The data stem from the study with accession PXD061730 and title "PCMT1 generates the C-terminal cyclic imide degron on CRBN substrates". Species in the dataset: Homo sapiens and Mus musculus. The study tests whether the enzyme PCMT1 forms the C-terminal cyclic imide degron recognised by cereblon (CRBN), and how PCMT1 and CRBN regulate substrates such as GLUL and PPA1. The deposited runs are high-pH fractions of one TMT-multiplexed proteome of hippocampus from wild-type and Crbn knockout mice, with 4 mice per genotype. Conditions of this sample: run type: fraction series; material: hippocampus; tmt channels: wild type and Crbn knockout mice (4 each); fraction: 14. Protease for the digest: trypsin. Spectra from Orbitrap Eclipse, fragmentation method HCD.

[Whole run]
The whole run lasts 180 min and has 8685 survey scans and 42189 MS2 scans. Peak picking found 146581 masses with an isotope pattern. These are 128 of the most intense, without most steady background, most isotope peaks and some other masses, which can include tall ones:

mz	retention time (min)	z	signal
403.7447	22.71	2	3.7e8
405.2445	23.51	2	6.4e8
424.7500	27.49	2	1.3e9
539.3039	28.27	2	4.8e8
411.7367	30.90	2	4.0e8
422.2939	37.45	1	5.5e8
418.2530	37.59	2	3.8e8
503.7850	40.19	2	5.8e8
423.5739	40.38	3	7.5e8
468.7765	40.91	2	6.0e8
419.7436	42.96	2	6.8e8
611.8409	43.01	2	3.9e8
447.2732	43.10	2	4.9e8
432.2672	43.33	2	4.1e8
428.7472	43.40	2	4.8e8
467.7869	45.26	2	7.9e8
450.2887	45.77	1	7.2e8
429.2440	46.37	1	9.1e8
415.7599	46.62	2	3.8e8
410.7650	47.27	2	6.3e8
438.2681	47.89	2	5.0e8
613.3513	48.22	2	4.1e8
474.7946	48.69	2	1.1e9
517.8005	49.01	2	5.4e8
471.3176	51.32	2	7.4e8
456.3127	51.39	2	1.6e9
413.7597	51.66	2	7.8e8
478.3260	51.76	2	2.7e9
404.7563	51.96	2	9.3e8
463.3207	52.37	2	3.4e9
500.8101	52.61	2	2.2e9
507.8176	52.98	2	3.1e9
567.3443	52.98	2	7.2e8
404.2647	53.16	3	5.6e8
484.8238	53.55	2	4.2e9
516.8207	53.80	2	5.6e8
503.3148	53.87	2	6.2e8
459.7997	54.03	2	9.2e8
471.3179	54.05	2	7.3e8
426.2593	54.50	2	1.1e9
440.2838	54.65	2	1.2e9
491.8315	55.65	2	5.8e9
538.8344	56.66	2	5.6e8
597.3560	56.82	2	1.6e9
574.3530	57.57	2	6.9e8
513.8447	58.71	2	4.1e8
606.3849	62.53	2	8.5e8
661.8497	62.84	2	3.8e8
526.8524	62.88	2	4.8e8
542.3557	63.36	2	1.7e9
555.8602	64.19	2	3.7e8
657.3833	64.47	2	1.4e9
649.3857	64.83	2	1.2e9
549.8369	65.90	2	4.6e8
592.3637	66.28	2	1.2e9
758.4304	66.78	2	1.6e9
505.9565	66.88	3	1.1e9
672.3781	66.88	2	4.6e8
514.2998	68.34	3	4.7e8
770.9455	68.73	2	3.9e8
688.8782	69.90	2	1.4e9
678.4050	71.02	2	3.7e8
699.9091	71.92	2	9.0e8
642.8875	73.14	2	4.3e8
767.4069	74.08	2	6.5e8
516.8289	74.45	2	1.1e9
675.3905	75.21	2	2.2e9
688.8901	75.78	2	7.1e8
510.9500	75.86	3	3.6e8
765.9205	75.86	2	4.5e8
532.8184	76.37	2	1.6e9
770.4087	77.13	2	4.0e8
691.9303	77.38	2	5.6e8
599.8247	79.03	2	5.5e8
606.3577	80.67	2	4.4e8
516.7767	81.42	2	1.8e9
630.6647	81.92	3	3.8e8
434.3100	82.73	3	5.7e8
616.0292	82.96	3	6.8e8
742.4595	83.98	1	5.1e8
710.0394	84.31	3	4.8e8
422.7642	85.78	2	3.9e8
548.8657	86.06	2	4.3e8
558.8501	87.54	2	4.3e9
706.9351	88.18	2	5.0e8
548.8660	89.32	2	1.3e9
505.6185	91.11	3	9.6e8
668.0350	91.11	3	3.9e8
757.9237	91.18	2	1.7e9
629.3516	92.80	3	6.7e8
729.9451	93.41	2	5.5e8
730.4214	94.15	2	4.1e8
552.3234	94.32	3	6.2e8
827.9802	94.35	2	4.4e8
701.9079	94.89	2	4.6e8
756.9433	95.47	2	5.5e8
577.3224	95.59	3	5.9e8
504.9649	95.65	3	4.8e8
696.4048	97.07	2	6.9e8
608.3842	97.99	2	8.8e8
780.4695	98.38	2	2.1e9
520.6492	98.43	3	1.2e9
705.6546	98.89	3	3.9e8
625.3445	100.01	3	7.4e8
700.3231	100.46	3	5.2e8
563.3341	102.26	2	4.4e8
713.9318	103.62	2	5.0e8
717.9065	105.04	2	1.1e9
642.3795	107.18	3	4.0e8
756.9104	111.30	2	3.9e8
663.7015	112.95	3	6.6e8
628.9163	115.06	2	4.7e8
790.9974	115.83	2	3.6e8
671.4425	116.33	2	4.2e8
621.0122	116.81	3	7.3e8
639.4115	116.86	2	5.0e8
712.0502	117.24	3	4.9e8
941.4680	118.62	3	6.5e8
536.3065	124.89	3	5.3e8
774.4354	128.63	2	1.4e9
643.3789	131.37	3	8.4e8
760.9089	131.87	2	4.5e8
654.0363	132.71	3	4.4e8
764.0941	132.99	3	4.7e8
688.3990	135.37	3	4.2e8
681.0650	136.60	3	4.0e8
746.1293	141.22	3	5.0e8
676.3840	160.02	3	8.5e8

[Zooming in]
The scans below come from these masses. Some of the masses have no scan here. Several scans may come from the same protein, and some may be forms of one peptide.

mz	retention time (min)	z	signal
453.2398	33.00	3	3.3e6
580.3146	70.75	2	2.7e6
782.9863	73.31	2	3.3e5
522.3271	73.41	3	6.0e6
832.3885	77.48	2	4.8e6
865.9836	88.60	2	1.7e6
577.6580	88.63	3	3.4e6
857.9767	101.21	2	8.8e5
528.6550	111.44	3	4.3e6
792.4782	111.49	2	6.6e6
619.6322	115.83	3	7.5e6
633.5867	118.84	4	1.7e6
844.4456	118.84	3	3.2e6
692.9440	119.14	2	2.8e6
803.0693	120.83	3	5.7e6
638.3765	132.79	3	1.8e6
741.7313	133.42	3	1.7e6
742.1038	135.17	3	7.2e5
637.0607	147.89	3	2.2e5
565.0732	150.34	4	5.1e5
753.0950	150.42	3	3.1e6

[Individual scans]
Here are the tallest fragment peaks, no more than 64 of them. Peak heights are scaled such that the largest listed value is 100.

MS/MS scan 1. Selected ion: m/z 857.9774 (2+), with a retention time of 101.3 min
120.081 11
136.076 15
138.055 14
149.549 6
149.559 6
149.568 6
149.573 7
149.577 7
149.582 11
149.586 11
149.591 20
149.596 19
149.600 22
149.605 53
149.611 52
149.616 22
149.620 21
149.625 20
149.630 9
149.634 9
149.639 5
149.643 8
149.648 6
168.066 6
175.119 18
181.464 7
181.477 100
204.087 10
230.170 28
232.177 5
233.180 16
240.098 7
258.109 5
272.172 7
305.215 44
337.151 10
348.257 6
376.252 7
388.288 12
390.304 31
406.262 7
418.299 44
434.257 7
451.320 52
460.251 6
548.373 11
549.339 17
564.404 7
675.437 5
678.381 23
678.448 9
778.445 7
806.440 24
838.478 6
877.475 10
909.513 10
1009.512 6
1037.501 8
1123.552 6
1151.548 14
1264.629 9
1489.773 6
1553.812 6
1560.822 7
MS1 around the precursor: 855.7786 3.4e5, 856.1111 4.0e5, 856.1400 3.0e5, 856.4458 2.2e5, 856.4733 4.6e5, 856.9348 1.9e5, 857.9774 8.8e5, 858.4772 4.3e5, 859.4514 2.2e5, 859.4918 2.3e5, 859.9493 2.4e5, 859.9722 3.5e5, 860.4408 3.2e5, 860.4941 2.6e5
Possible sequences:
* [TMTpro]-LMEQAC[Carbamidomethyl]NIK[TMTpro] - 0.99
Protein: Isoform 3 of Rab GTPase-activating protein 1-like (Rabgap1l, A6H6A9-3) (or a close relative)
Peak annotations: 305.215: tag ion, 390.304: a1, 418.299: b1, 451.320: y1, 549.339: b2, 564.404: y2, 678.381: b3, 678.448: y3, 778.445: a4, 806.440: b4, 838.478: y4, 877.475: b5, 909.513: y5, 1009.512: a6, 1037.501: b6, 1123.552: a7, 1151.548: b7, 1264.629: b8

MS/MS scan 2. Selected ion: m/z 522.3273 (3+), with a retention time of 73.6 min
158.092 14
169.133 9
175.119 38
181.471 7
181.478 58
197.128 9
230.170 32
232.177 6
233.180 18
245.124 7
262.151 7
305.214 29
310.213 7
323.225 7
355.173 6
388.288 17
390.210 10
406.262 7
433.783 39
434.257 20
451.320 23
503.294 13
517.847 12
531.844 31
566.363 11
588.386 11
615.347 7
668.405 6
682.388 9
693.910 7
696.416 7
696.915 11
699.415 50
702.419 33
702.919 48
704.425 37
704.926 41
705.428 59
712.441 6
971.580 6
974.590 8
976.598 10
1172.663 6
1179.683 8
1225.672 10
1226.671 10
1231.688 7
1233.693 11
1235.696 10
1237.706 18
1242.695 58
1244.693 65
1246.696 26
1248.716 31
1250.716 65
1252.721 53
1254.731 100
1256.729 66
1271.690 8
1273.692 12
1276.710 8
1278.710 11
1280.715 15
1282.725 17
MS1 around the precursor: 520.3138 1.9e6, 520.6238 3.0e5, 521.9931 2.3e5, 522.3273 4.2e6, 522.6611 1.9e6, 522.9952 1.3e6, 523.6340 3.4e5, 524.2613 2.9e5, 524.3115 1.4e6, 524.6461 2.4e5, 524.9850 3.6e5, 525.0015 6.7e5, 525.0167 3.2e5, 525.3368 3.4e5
Possible sequences:
* [TMTpro]-EK[TMTpro]PVLQSR - 0.99
Protein: Capping protein-inhibiting regulator of actin dynamics (Cracd, Q5PR69)
Peak annotations: 158.092: y1-NH3, 175.119: y1, 245.124: y2-NH3, 262.151: y2, 305.214: tag ion, 390.210: y3, 406.262: a1, 433.783: b2++, 434.257: b1, 503.294: y4, 531.844: b4++, 566.363: y7++, 588.386: b5++, 682.388: y6-NH3, 699.415: y6

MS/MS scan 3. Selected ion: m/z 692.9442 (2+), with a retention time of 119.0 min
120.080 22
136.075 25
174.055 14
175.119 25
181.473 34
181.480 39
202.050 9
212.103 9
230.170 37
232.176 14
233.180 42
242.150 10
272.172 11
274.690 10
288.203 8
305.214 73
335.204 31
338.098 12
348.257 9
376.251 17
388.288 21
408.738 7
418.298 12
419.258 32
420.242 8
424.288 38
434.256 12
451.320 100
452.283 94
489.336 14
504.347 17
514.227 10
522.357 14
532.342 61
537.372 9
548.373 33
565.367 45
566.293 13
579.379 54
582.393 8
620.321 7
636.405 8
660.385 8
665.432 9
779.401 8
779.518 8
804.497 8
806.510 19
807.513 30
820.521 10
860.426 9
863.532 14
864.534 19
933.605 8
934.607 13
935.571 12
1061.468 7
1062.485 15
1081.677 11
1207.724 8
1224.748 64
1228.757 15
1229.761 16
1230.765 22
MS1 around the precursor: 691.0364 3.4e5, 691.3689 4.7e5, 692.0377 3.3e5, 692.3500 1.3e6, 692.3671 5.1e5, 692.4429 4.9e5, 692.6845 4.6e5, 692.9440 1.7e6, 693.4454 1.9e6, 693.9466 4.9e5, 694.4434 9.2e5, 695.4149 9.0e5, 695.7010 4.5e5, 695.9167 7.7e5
Possible sequences:
* [TMTpro]-FLQLGAK[TMTpro] - 0.60
Peak annotations: 120.080: imm. F, 242.150: int LGA, 305.214: tag ion, 424.288: a1, 451.320: y1, 452.283: b1, 504.347: y2-H2O, 522.357: y2, 537.372: a2, 565.367: b2, 579.379: y3, 665.432: a3, 806.510: b4, 820.521: y5, 863.532: b5, 933.605: y6

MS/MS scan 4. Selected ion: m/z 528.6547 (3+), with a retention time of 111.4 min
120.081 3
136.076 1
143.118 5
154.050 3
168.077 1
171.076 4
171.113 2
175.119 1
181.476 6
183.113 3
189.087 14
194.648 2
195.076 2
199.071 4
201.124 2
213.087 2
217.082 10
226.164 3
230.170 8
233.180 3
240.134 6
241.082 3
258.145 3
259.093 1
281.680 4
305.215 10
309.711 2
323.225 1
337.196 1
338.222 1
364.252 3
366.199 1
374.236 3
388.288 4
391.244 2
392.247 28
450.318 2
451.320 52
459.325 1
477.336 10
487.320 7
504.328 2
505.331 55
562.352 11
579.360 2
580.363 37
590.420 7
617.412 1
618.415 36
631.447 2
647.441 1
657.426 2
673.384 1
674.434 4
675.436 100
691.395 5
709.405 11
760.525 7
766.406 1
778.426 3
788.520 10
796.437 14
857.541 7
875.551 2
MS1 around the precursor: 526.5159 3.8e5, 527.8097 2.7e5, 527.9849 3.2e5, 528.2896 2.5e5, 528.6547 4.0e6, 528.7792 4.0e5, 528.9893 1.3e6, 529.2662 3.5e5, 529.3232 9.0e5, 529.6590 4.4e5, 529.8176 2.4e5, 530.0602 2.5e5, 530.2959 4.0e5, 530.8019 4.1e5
Possible sequences:
* [TMTpro]-SLLGLSEEK[TMTpro] - 0.99
Protein: Capping protein-inhibiting regulator of actin dynamics (Cracd, Q5PR69)
Peak annotations: 143.118: int LG-CO, 171.113: int LG, 183.113: int LS-H2O, 189.087: int SE-CO, 199.071: int SE-H2O, 201.124: int LS, 217.082: int SE, 226.164: y1++, 240.134: int GLS-H2O, 241.082: int EE-H2O, 258.145: int GLS, 259.093: int EE, 281.680: y2-H2O++, 305.215: tag ion, 364.252: a1, 392.247: b1, 451.320: y1, 477.336: a2, 487.320: b2-H2O, 505.331: b2, 562.352: y2-H2O, 580.363: y2, 590.420: a3, 618.415: b3, 647.441: a4, 657.426: b4-H2O, 675.436: b4, 691.395: y3-H2O, 709.405: y3, 760.525: a5, 778.426: y4-H2O, 788.520: b5, 796.437: y4, 857.541: b6-H2O, 875.551: b6

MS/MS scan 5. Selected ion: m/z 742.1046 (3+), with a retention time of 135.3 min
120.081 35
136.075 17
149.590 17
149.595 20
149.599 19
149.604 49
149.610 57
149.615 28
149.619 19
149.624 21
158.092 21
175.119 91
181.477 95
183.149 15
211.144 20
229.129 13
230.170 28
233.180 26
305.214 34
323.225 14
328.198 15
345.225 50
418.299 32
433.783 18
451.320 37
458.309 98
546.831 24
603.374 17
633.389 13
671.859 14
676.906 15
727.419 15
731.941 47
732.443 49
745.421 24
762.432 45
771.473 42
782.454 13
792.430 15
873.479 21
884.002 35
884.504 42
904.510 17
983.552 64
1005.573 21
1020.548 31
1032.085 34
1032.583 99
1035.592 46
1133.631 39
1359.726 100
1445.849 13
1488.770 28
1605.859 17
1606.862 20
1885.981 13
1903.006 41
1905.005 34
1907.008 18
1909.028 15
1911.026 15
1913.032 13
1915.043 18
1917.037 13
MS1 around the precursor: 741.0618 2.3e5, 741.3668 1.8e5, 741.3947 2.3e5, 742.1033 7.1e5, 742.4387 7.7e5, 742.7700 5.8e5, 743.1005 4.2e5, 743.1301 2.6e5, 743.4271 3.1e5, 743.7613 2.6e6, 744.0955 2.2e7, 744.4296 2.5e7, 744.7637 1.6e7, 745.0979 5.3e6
Possible sequences:
* [TMTpro]-LTGGEPLIRPDVVDIVAR - 0.90
Protein: Molybdenum cofactor biosynthesis protein 1 (Mocs1, Q5RKZ7)
Peak annotations: 158.092: y1-NH3, 175.119: y1, 229.129: y2-NH3, 305.214: tag ion, 328.198: y3-NH3, 345.225: y3, 418.299: b1, 458.309: y4, 633.389: b4, 727.419: b11++, 731.941: y13++, 732.443: y13++ M+1, 762.432: b5, 771.473: y7, 884.002: b14++, 884.504: b14++ M+1, 983.552: y9, 1445.849: y13-NH3
Another precursor seems to contribute: [TMTpro]-K[TMTpro]EPELFQTVAEGLR (3+, m/z 742.43): 745.421: y7, 873.479: y8, 1020.548: y9, 1133.631: y10, 1359.726: y12, 1488.770: y13

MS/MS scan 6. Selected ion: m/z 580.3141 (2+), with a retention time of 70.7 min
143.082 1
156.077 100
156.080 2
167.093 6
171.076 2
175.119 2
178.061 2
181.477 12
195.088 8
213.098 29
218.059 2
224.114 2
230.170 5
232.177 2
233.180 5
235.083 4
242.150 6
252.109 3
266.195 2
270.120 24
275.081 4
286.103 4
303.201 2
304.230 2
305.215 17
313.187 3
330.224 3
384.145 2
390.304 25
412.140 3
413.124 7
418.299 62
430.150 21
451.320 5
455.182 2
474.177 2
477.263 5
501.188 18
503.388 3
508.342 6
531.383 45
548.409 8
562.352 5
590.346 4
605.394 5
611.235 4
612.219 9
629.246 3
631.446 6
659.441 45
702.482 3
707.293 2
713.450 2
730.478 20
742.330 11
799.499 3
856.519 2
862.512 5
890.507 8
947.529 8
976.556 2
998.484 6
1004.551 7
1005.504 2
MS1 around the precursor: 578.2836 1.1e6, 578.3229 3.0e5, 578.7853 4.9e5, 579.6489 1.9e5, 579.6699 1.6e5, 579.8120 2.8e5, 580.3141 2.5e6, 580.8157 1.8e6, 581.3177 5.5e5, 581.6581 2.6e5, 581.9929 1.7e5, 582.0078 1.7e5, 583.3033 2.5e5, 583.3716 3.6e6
Possible sequences:
* [TMTpro]-ILQAC[Carbamidomethyl]GGH - 0.99
Protein: Alanine aminotransferase 1 (GPT, P24298, Homo sapiens)
Peak annotations: 156.077: y1, 195.088: y2-H2O, 213.098: y2, 218.059: int C[Carbamidomethyl]G, 242.150: int LQ, 252.109: y3-H2O, 270.120: y3, 275.081: int C[Carbamidomethyl]GG, 305.215: tag ion, 313.187: int LQA, 390.304: a1, 412.140: y4-H2O, 418.299: b1, 430.150: y4, 501.188: y5, 503.388: a2, 531.383: b2, 612.219: y6-NH3, 629.246: y6, 631.446: a3, 659.441: b3, 702.482: a4, 713.450: b4-NH3, 730.478: b4, 742.330: y7, 862.512: a5, 890.507: b5, 947.529: b6, 976.556: a7, 1004.551: b7

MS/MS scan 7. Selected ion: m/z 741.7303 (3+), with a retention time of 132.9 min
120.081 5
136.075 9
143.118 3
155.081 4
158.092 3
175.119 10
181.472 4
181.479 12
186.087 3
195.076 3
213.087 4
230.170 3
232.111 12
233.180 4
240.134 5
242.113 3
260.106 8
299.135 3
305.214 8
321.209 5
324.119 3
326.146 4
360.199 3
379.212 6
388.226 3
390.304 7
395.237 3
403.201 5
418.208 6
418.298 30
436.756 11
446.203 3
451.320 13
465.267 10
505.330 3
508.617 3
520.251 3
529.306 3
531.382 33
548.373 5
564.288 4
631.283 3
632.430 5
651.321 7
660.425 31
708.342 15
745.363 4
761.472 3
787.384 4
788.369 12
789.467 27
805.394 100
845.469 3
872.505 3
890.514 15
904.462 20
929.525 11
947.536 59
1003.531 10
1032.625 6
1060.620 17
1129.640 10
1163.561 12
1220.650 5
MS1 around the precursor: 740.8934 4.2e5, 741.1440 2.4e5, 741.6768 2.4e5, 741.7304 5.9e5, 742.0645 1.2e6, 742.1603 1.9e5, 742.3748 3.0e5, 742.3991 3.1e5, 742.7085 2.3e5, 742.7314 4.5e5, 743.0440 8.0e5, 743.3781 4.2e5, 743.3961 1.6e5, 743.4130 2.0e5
Possible sequences:
* [TMTpro]-LLEETGIC[Carbamidomethyl]VVPGSGFGQR - 0.99
Protein: Alanine aminotransferase 1 (GPT, P24298, Homo sapiens) (or a close relative)
Peak annotations: 120.081: imm. F, 155.081: int PG, 158.092: y1-NH3, 175.119: y1, 186.087: int GQ, 232.111: int C[Carbamidomethyl]V-CO, 242.113: int PGS, 260.106: int C[Carbamidomethyl]V, 299.135: int PGSG, 305.214: tag ion, 360.199: y3, 390.304: a1, 403.201: y8++, 418.298: b1, 446.203: int PGSGF, 531.382: b2, 564.288: y5, 632.430: a3, 651.321: y6, 660.425: b3, 708.342: y7, 761.472: a4, 787.384: y8-H2O, 788.369: y8-NH3, 789.467: b4, 805.394: y8, 872.505: b5-H2O, 890.514: b5, 904.462: y9, 929.525: b6-H2O, 947.536: b6, 1003.531: y10, 1032.625: a7, 1060.620: b7, 1163.561: y11, 1220.650: b8

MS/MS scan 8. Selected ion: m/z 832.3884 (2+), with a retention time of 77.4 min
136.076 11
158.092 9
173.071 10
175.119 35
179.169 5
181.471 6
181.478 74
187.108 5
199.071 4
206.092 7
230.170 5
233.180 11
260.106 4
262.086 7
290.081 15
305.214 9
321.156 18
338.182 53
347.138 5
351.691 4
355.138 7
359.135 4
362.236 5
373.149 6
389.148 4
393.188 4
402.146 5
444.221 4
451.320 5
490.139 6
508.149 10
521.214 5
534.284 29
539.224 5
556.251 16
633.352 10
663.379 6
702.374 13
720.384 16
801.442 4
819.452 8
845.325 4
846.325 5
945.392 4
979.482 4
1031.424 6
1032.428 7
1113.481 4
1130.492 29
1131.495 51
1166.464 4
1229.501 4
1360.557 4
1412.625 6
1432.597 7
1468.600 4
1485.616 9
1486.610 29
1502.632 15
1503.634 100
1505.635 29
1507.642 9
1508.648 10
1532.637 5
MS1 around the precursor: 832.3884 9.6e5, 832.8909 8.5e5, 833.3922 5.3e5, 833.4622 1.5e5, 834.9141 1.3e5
Possible sequences:
* [TMTpro]-GGDVSVC[Carbamidomethyl]EW[Dioxidation]YR - 0.90
Protein: Cytochrome c oxidase subunit 6B1 (Cox6b1, P56391)
Peak annotations: 136.076: imm. Y, 158.092: y1-NH3, 175.119: y1, 305.214: tag ion, 321.156: y2-NH3, 338.182: y2, 347.138: int SVC[Carbamidomethyl], 362.236: b1, 389.148: int VC[Carbamidomethyl]E, 490.139: int C[Carbamidomethyl]EW[Dioxidation]-H2O, 508.149: int C[Carbamidomethyl]EW[Dioxidation], 534.284: b3, 539.224: y3-NH3, 556.251: y3, 633.352: b4, 702.374: b5-H2O, 720.384: b5, 801.442: b6-H2O, 819.452: b6, 845.325: y5, 846.325: y5 M+1, 979.482: b7, 1031.424: y7, 1032.428: y7 M+1, 1130.492: y8

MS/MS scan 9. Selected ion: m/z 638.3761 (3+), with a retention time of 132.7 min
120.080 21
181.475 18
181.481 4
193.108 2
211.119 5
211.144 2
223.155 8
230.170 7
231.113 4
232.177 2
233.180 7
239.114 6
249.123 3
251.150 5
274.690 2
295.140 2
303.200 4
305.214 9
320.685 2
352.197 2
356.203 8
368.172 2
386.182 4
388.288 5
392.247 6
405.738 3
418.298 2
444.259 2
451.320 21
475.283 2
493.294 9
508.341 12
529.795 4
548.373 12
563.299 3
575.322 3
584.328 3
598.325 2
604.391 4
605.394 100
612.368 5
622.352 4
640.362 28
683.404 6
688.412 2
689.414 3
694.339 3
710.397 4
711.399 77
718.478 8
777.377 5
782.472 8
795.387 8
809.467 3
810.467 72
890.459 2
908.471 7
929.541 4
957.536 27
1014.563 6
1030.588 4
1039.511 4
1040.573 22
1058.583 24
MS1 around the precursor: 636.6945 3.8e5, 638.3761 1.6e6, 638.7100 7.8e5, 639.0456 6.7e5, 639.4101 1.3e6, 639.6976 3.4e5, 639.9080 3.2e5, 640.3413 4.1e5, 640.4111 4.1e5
Possible sequences:
* [TMTpro]-STFAVFTHLPGK[TMTpro] - 0.99
Protein: Exocyst complex component 6B (Exoc6b, A6H5Z3)
Peak annotations: 120.080: imm. F, 211.119: int TH-CO, 211.144: int LP, 223.155: int HL-CO, 231.113: int TF-H2O, 239.114: int TH, 249.123: int TF, 251.150: int HL, 303.200: y3++, 305.214: tag ion, 352.197: int THL, 368.172: int FTH-H2O, 386.182: int FTH, 392.247: b1, 451.320: y1, 475.283: b2-H2O, 493.294: b2, 508.341: y2, 598.325: b8++, 605.394: y3, 612.368: a3, 622.352: b3-H2O, 640.362: b3, 683.404: a4, 711.399: b4, 718.478: y4, 782.472: a5, 810.467: b5, 929.541: a6, 957.536: b6, 1030.588: a7, 1040.573: b7-H2O, 1058.583: b7

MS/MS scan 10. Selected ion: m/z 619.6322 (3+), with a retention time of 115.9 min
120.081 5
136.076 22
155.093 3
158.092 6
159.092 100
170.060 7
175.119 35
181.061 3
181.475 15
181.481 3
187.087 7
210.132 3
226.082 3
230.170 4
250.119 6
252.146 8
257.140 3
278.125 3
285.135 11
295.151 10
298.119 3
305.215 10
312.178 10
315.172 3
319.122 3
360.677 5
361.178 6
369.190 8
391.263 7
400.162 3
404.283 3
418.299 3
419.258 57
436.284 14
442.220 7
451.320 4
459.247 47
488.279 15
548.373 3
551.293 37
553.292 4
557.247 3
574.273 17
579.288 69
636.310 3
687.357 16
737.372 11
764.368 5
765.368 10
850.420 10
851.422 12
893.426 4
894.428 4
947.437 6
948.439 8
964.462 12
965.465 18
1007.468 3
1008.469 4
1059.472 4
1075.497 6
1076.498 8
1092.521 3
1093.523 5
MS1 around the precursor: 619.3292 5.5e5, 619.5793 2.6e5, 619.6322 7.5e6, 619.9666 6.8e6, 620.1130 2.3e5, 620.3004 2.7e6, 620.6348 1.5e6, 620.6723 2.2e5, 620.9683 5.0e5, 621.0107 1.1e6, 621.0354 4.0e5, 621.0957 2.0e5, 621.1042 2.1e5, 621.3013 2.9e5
Possible sequences:
* [TMTpro]-NC[Carbamidomethyl]WQNYLDFHR - 0.99
Protein: Cytochrome c oxidase subunit 6B1 (Cox6b1, P56391)
Peak annotations: 120.081: imm. F, 136.076: imm. Y, 158.092: y1-NH3, 159.092: imm. W, 175.119: y1, 257.140: int FH-CO, 285.135: int FH, 295.151: y2-NH3, 305.215: tag ion, 312.178: y2, 391.263: a1, 400.162: int DFH, 419.258: b1, 442.220: y3-NH3, 459.247: y3, 551.293: a2, 557.247: y4-NH3, 574.273: y4, 579.288: b2, 687.357: y5, 737.372: a3, 765.368: b3, 850.420: y6, 893.426: b4, 894.428: b4 M+1, 947.437: y7-NH3, 964.462: y7, 1007.468: b5, 1075.497: y8-NH3, 1092.521: y8

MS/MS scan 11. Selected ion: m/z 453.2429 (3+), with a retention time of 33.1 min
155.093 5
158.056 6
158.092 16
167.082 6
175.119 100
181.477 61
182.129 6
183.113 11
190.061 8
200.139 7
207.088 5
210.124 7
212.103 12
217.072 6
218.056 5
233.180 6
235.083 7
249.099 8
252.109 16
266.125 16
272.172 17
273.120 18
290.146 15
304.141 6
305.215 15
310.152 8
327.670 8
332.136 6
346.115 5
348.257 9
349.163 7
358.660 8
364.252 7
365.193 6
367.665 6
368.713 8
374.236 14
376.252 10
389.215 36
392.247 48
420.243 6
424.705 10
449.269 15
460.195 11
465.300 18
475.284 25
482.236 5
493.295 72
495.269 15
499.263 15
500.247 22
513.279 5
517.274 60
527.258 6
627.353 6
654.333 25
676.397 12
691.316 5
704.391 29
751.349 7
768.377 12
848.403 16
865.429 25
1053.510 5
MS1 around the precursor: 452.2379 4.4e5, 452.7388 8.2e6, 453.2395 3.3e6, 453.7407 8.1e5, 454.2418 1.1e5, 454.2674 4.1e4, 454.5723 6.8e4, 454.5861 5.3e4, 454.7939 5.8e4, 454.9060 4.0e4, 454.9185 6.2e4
Possible sequences:
* [TMTpro]-STPNHQVDR - 0.99
Protein: Epidermal growth factor receptor kinase substrate 8 (Eps8, Q08509)
Peak annotations: 158.092: y1-NH3, 175.119: y1, 212.103: int PN, 252.109: int NH, 266.125: int HQ, 273.120: y2-NH3, 290.146: y2, 305.215: tag ion, 327.670: y5++, 349.163: int PNH, 364.252: a1, 365.193: int HQV, 389.215: y3, 392.247: b1, 424.705: y7-NH3++, 465.300: a2, 475.284: b2-H2O, 493.295: b2, 499.263: y4-H2O, 500.247: y4-NH3, 517.274: y4, 654.333: y5, 676.397: a4, 691.316: int PNHQVD, 704.391: b4, 751.349: y6-NH3, 768.377: y6, 848.403: y7-NH3, 865.429: y7

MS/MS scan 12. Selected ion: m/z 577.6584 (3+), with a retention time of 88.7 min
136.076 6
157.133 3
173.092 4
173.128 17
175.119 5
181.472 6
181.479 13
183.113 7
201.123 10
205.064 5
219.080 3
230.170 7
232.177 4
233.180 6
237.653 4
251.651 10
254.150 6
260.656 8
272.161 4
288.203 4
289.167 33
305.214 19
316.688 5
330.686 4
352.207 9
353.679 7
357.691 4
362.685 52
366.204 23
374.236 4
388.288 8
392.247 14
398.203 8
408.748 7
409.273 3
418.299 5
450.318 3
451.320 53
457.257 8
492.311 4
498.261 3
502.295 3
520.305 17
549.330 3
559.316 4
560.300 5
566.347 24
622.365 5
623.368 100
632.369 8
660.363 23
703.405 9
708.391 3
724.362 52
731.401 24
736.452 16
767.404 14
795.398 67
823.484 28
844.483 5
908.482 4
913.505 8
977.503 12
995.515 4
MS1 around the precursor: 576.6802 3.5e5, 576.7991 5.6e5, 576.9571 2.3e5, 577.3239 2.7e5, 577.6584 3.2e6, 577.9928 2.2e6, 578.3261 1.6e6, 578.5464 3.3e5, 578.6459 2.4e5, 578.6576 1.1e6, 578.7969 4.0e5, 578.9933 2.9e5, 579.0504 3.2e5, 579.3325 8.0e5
Possible sequences:
* [TMTpro]-SQGM[Oxidation]ALSLGDK[TMTpro] - 0.99
Protein: Coatomer subunit beta (Copb1, Q9JIF7)
Peak annotations: 173.128: int LS-CO, 183.113: int LS-H2O, 201.123: int LS, 205.064: int GM[Oxidation], 219.080: int M[Oxidation]A, 254.150: int ALS-H2O, 272.161: int ALS, 305.214: tag ion, 392.247: b1, 451.320: y1, 492.311: a2, 502.295: b2-H2O, 520.305: b2, 549.330: a3, 559.316: b3-H2O, 560.300: b3-NH3, 566.347: y2, 623.368: y3, 660.363: b4-CH4SO, 724.362: b4, 731.401: b5-CH4SO, 736.452: y4, 767.404: a5, 795.398: b5, 823.484: y5, 844.483: b6-CH4SO, 908.482: b6, 977.503: b7-H2O, 995.515: b7

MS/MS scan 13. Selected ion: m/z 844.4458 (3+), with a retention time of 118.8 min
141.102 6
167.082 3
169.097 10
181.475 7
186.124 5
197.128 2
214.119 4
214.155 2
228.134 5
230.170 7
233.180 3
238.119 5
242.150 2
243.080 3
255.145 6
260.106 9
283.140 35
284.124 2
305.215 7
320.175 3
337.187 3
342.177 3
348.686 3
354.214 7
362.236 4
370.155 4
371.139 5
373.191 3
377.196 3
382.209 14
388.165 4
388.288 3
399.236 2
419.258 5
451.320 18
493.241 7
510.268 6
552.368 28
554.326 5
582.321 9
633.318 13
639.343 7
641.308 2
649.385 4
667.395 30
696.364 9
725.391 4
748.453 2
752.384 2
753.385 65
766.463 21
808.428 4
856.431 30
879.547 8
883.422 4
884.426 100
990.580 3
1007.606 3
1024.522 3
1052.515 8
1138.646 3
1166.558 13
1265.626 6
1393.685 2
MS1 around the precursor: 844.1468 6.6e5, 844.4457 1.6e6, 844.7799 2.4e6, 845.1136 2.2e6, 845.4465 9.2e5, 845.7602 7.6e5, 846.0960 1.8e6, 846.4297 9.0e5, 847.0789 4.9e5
Possible sequences:
* [TMTpro]-GGYGGGMPANVQMQLVDTK[TMTpro] - 0.99
Protein: CDC42 small effector protein 2 (Cdc42se2, Q8BGH7)
Peak annotations: 141.102: int PA-CO, 169.097: int PA, 186.124: int NV-CO, 214.119: int NV, 214.155: int QL-CO, 228.134: int VQ, 242.150: int QL, 260.106: int QM, 283.140: int PAN, 305.215: tag ion, 342.177: int NVQ, 362.236: b1, 373.191: int MQL, 382.209: int PANV, 388.165: int QMQ, 419.258: b2, 451.320: y1, 510.268: int PANVQ, 552.368: y2, 554.326: a3, 582.321: b3, 639.343: b4, 641.308: int PANVQM, 649.385: y3-H2O, 667.395: y3, 696.364: b5, 725.391: a6, 748.453: y4-H2O, 753.385: b6, 766.463: y4, 856.431: a7, 879.547: y5, 884.426: b7, 990.580: y6-NH3, 1007.606: y6, 1024.522: a9, 1052.515: b9, 1138.646: y7, 1166.558: b10, 1265.626: b11, 1393.685: b12

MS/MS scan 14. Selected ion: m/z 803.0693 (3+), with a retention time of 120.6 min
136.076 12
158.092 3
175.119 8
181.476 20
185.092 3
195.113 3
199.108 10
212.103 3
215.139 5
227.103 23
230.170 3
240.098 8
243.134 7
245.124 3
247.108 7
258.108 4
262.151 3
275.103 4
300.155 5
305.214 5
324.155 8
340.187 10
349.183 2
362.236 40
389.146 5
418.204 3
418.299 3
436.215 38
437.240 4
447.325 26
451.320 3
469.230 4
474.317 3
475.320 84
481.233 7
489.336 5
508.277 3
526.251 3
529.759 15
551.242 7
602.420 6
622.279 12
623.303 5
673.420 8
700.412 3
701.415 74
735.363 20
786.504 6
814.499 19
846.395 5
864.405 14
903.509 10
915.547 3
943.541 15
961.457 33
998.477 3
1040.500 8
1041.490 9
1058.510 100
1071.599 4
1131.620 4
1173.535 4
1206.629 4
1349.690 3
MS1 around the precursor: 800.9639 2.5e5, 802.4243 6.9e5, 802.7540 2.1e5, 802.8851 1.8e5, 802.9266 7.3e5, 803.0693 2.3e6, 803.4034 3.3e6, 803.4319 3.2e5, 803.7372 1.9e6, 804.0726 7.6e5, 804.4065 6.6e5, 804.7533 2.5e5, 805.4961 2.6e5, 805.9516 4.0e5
Possible sequences:
* [TMTpro]-GIPELEQYDPPELADSSSR - 0.99
Protein: N-terminal kinase-like protein (Scyl1, Q9EQC5)
Peak annotations: 136.076: imm. Y, 158.092: y1-NH3, 175.119: y1, 195.113: int PP, 199.108: int PE-CO, 215.139: int EL-CO, 227.103: int PE, 240.098: int EQ-H2O, 243.134: int EL, 245.124: y2-NH3, 258.108: int EQ, 262.151: y2, 300.155: int LAD, 305.214: tag ion, 324.155: int PPE, 340.187: int IPE, 349.183: y3, 362.236: b1, 418.204: y4-H2O, 436.215: y4, 437.240: int PPEL, 447.325: a2, 469.230: int PELE, 475.320: b2, 481.233: y9++, 508.277: int PPELA, 526.251: int PELAD, 529.759: y10++, 551.242: y5, 622.279: y6, 623.303: int PPELAD, 673.420: a4, 701.415: b4, 735.363: y7, 786.504: a5, 814.499: b5, 846.395: y8-H2O, 864.405: y8, 915.547: a6, 943.541: b6, 961.457: y9, 1040.500: y10-H2O, 1041.490: y10-NH3, 1058.510: y10, 1071.599: b7, 1173.535: y11, 1349.690: b9

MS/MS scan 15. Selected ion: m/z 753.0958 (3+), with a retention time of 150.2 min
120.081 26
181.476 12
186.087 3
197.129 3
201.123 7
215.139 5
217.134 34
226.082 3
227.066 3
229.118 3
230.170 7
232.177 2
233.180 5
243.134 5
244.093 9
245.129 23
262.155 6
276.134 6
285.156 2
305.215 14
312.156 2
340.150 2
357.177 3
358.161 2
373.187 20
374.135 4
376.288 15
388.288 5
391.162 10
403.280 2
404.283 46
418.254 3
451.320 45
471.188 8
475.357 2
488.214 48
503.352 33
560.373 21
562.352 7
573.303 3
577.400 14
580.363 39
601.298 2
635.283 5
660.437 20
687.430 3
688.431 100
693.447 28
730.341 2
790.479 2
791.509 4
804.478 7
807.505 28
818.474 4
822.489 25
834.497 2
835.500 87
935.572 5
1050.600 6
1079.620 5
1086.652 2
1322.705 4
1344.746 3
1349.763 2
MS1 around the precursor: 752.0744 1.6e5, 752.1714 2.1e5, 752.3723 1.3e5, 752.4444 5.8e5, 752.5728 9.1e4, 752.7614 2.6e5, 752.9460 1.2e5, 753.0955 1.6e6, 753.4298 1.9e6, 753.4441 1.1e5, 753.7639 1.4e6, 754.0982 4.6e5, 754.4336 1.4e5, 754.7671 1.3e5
Possible sequences:
* [TMTpro]-VVGQFPFQDIELEK[TMTpro] - 0.99
Protein: Exocyst complex component 6B (Exoc6b, A6H5Z3)
Peak annotations: 120.081: imm. F, 186.087: int GQ, 201.123: int DI-CO, 215.139: int IE-CO, 217.134: int FP-CO, 229.118: int DI, 243.134: int IE, 244.093: int QD, 245.129: int FP, 276.134: int QF, 285.156: int VGQ, 305.215: tag ion, 340.150: int DIE-H2O, 357.177: int QDI, 358.161: int DIE, 373.187: int QFP, 376.288: a1, 391.162: int FQD, 404.283: b1, 451.320: y1, 475.357: a2, 488.214: int PFQD, 503.352: b2, 560.373: b3, 562.352: y2-H2O, 580.363: y2, 601.298: int PFQDI, 660.437: a4, 688.431: b4, 693.447: y3, 730.341: int PFQDIE, 804.478: y4-H2O, 807.505: a5, 818.474: b5-NH3, 822.489: y4, 835.500: b5, 935.572: y5, 1050.600: y6, 1079.620: b7, 1322.705: b9

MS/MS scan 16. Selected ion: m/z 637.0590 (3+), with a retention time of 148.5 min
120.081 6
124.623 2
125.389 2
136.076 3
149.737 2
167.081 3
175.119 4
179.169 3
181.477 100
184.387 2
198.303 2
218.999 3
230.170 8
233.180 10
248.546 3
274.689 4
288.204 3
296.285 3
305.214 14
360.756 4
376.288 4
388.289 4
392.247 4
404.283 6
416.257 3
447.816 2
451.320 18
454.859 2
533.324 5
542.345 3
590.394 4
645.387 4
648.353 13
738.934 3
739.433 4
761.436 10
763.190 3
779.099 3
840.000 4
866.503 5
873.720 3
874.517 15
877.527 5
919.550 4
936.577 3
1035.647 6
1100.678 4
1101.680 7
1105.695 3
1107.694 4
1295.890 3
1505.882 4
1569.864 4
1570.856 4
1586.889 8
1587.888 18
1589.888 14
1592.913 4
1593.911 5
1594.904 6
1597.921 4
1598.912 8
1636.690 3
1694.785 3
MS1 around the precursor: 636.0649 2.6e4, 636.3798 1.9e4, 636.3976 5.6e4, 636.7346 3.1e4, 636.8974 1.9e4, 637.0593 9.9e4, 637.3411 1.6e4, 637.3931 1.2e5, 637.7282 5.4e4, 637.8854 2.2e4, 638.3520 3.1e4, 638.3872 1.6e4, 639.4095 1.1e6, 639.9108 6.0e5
Possible sequences:
* [TMTpro]-VEDLIVSELRK[TMTpro] - 0.99
Protein: Inositol monophosphatase 2 (Impa2, Q91UZ5)
Peak annotations: 305.214: tag ion, 360.756: y3++, 376.288: a1, 404.283: b1, 451.320: y1, 533.324: b2, 590.394: y2-NH3, 648.353: b3, 761.436: b4, 874.517: b5, 919.550: y5-NH3, 936.577: y5, 1035.647: y6, 1505.882: y10

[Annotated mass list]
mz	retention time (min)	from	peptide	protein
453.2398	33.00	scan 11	[TMTpro]-STPNHQVDR	Eps8
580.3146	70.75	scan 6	[TMTpro]-ILQAC[Carbamidomethyl]GGH	GPT
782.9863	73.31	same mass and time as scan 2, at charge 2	[TMTpro]-EK[TMTpro]PVLQSR	Cracd
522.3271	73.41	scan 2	[TMTpro]-EK[TMTpro]PVLQSR	Cracd
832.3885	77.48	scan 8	[TMTpro]-GGDVSVC[Carbamidomethyl]EW[Dioxidation]YR	Cox6b1
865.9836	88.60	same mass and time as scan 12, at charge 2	[TMTpro]-SQGM[Oxidation]ALSLGDK[TMTpro]	Copb1
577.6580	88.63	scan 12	[TMTpro]-SQGM[Oxidation]ALSLGDK[TMTpro]	Copb1
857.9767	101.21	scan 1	[TMTpro]-LMEQAC[Carbamidomethyl]NIK[TMTpro]	Rabgap1l (or a close relative)
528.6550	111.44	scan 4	[TMTpro]-SLLGLSEEK[TMTpro]	Cracd
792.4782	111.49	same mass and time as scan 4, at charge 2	[TMTpro]-SLLGLSEEK[TMTpro]	Cracd
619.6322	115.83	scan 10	[TMTpro]-NC[Carbamidomethyl]WQNYLDFHR	Cox6b1
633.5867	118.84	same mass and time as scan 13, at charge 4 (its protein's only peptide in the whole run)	[TMTpro]-GGYGGGMPANVQMQLVDTK[TMTpro]	Cdc42se2 (rests on one peptide)
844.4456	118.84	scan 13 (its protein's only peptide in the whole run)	[TMTpro]-GGYGGGMPANVQMQLVDTK[TMTpro]	Cdc42se2 (rests on one peptide)
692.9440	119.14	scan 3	[TMTpro]-FLQLGAK[TMTpro] (uncertain)	-
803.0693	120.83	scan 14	[TMTpro]-GIPELEQYDPPELADSSSR	Scyl1
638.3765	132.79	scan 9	[TMTpro]-STFAVFTHLPGK[TMTpro]	Exoc6b
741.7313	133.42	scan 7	[TMTpro]-LLEETGIC[Carbamidomethyl]VVPGSGFGQR	GPT (or a close relative)
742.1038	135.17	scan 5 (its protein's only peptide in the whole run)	[TMTpro]-LTGGEPLIRPDVVDIVAR	Mocs1 (rests on one peptide)
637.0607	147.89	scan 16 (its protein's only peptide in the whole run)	[TMTpro]-VEDLIVSELRK[TMTpro]	Impa2 (rests on one peptide)
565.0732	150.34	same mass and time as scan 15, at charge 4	[TMTpro]-VVGQFPFQDIELEK[TMTpro]	Exoc6b
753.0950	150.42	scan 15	[TMTpro]-VVGQFPFQDIELEK[TMTpro]	Exoc6b

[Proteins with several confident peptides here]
- Scans 2 and 4: 2 peptides of Capping protein-inhibiting regulator of actin dynamics (Cracd, Q5PR69). These scans cover residues 699-707 and 1121-1128 of its 1291 residues.
- Scans 6 and 7: 2 peptides of Alanine aminotransferase 1 (GPT, P24298, Homo sapiens). These scans cover residues 111-118 and 443-460 of its 496 residues. 1 of the peptides could also come from a close relative.
- Scans 8 and 10: 2 peptides of Cytochrome c oxidase subunit 6B1 (Cox6b1, P56391). These scans cover residues 29-39 and 48-58 of its 86 residues.
- Scans 9 and 15: 2 peptides of Exocyst complex component 6B (Exoc6b, A6H5Z3). These scans cover residues 467-480 and 650-661 of its 810 residues.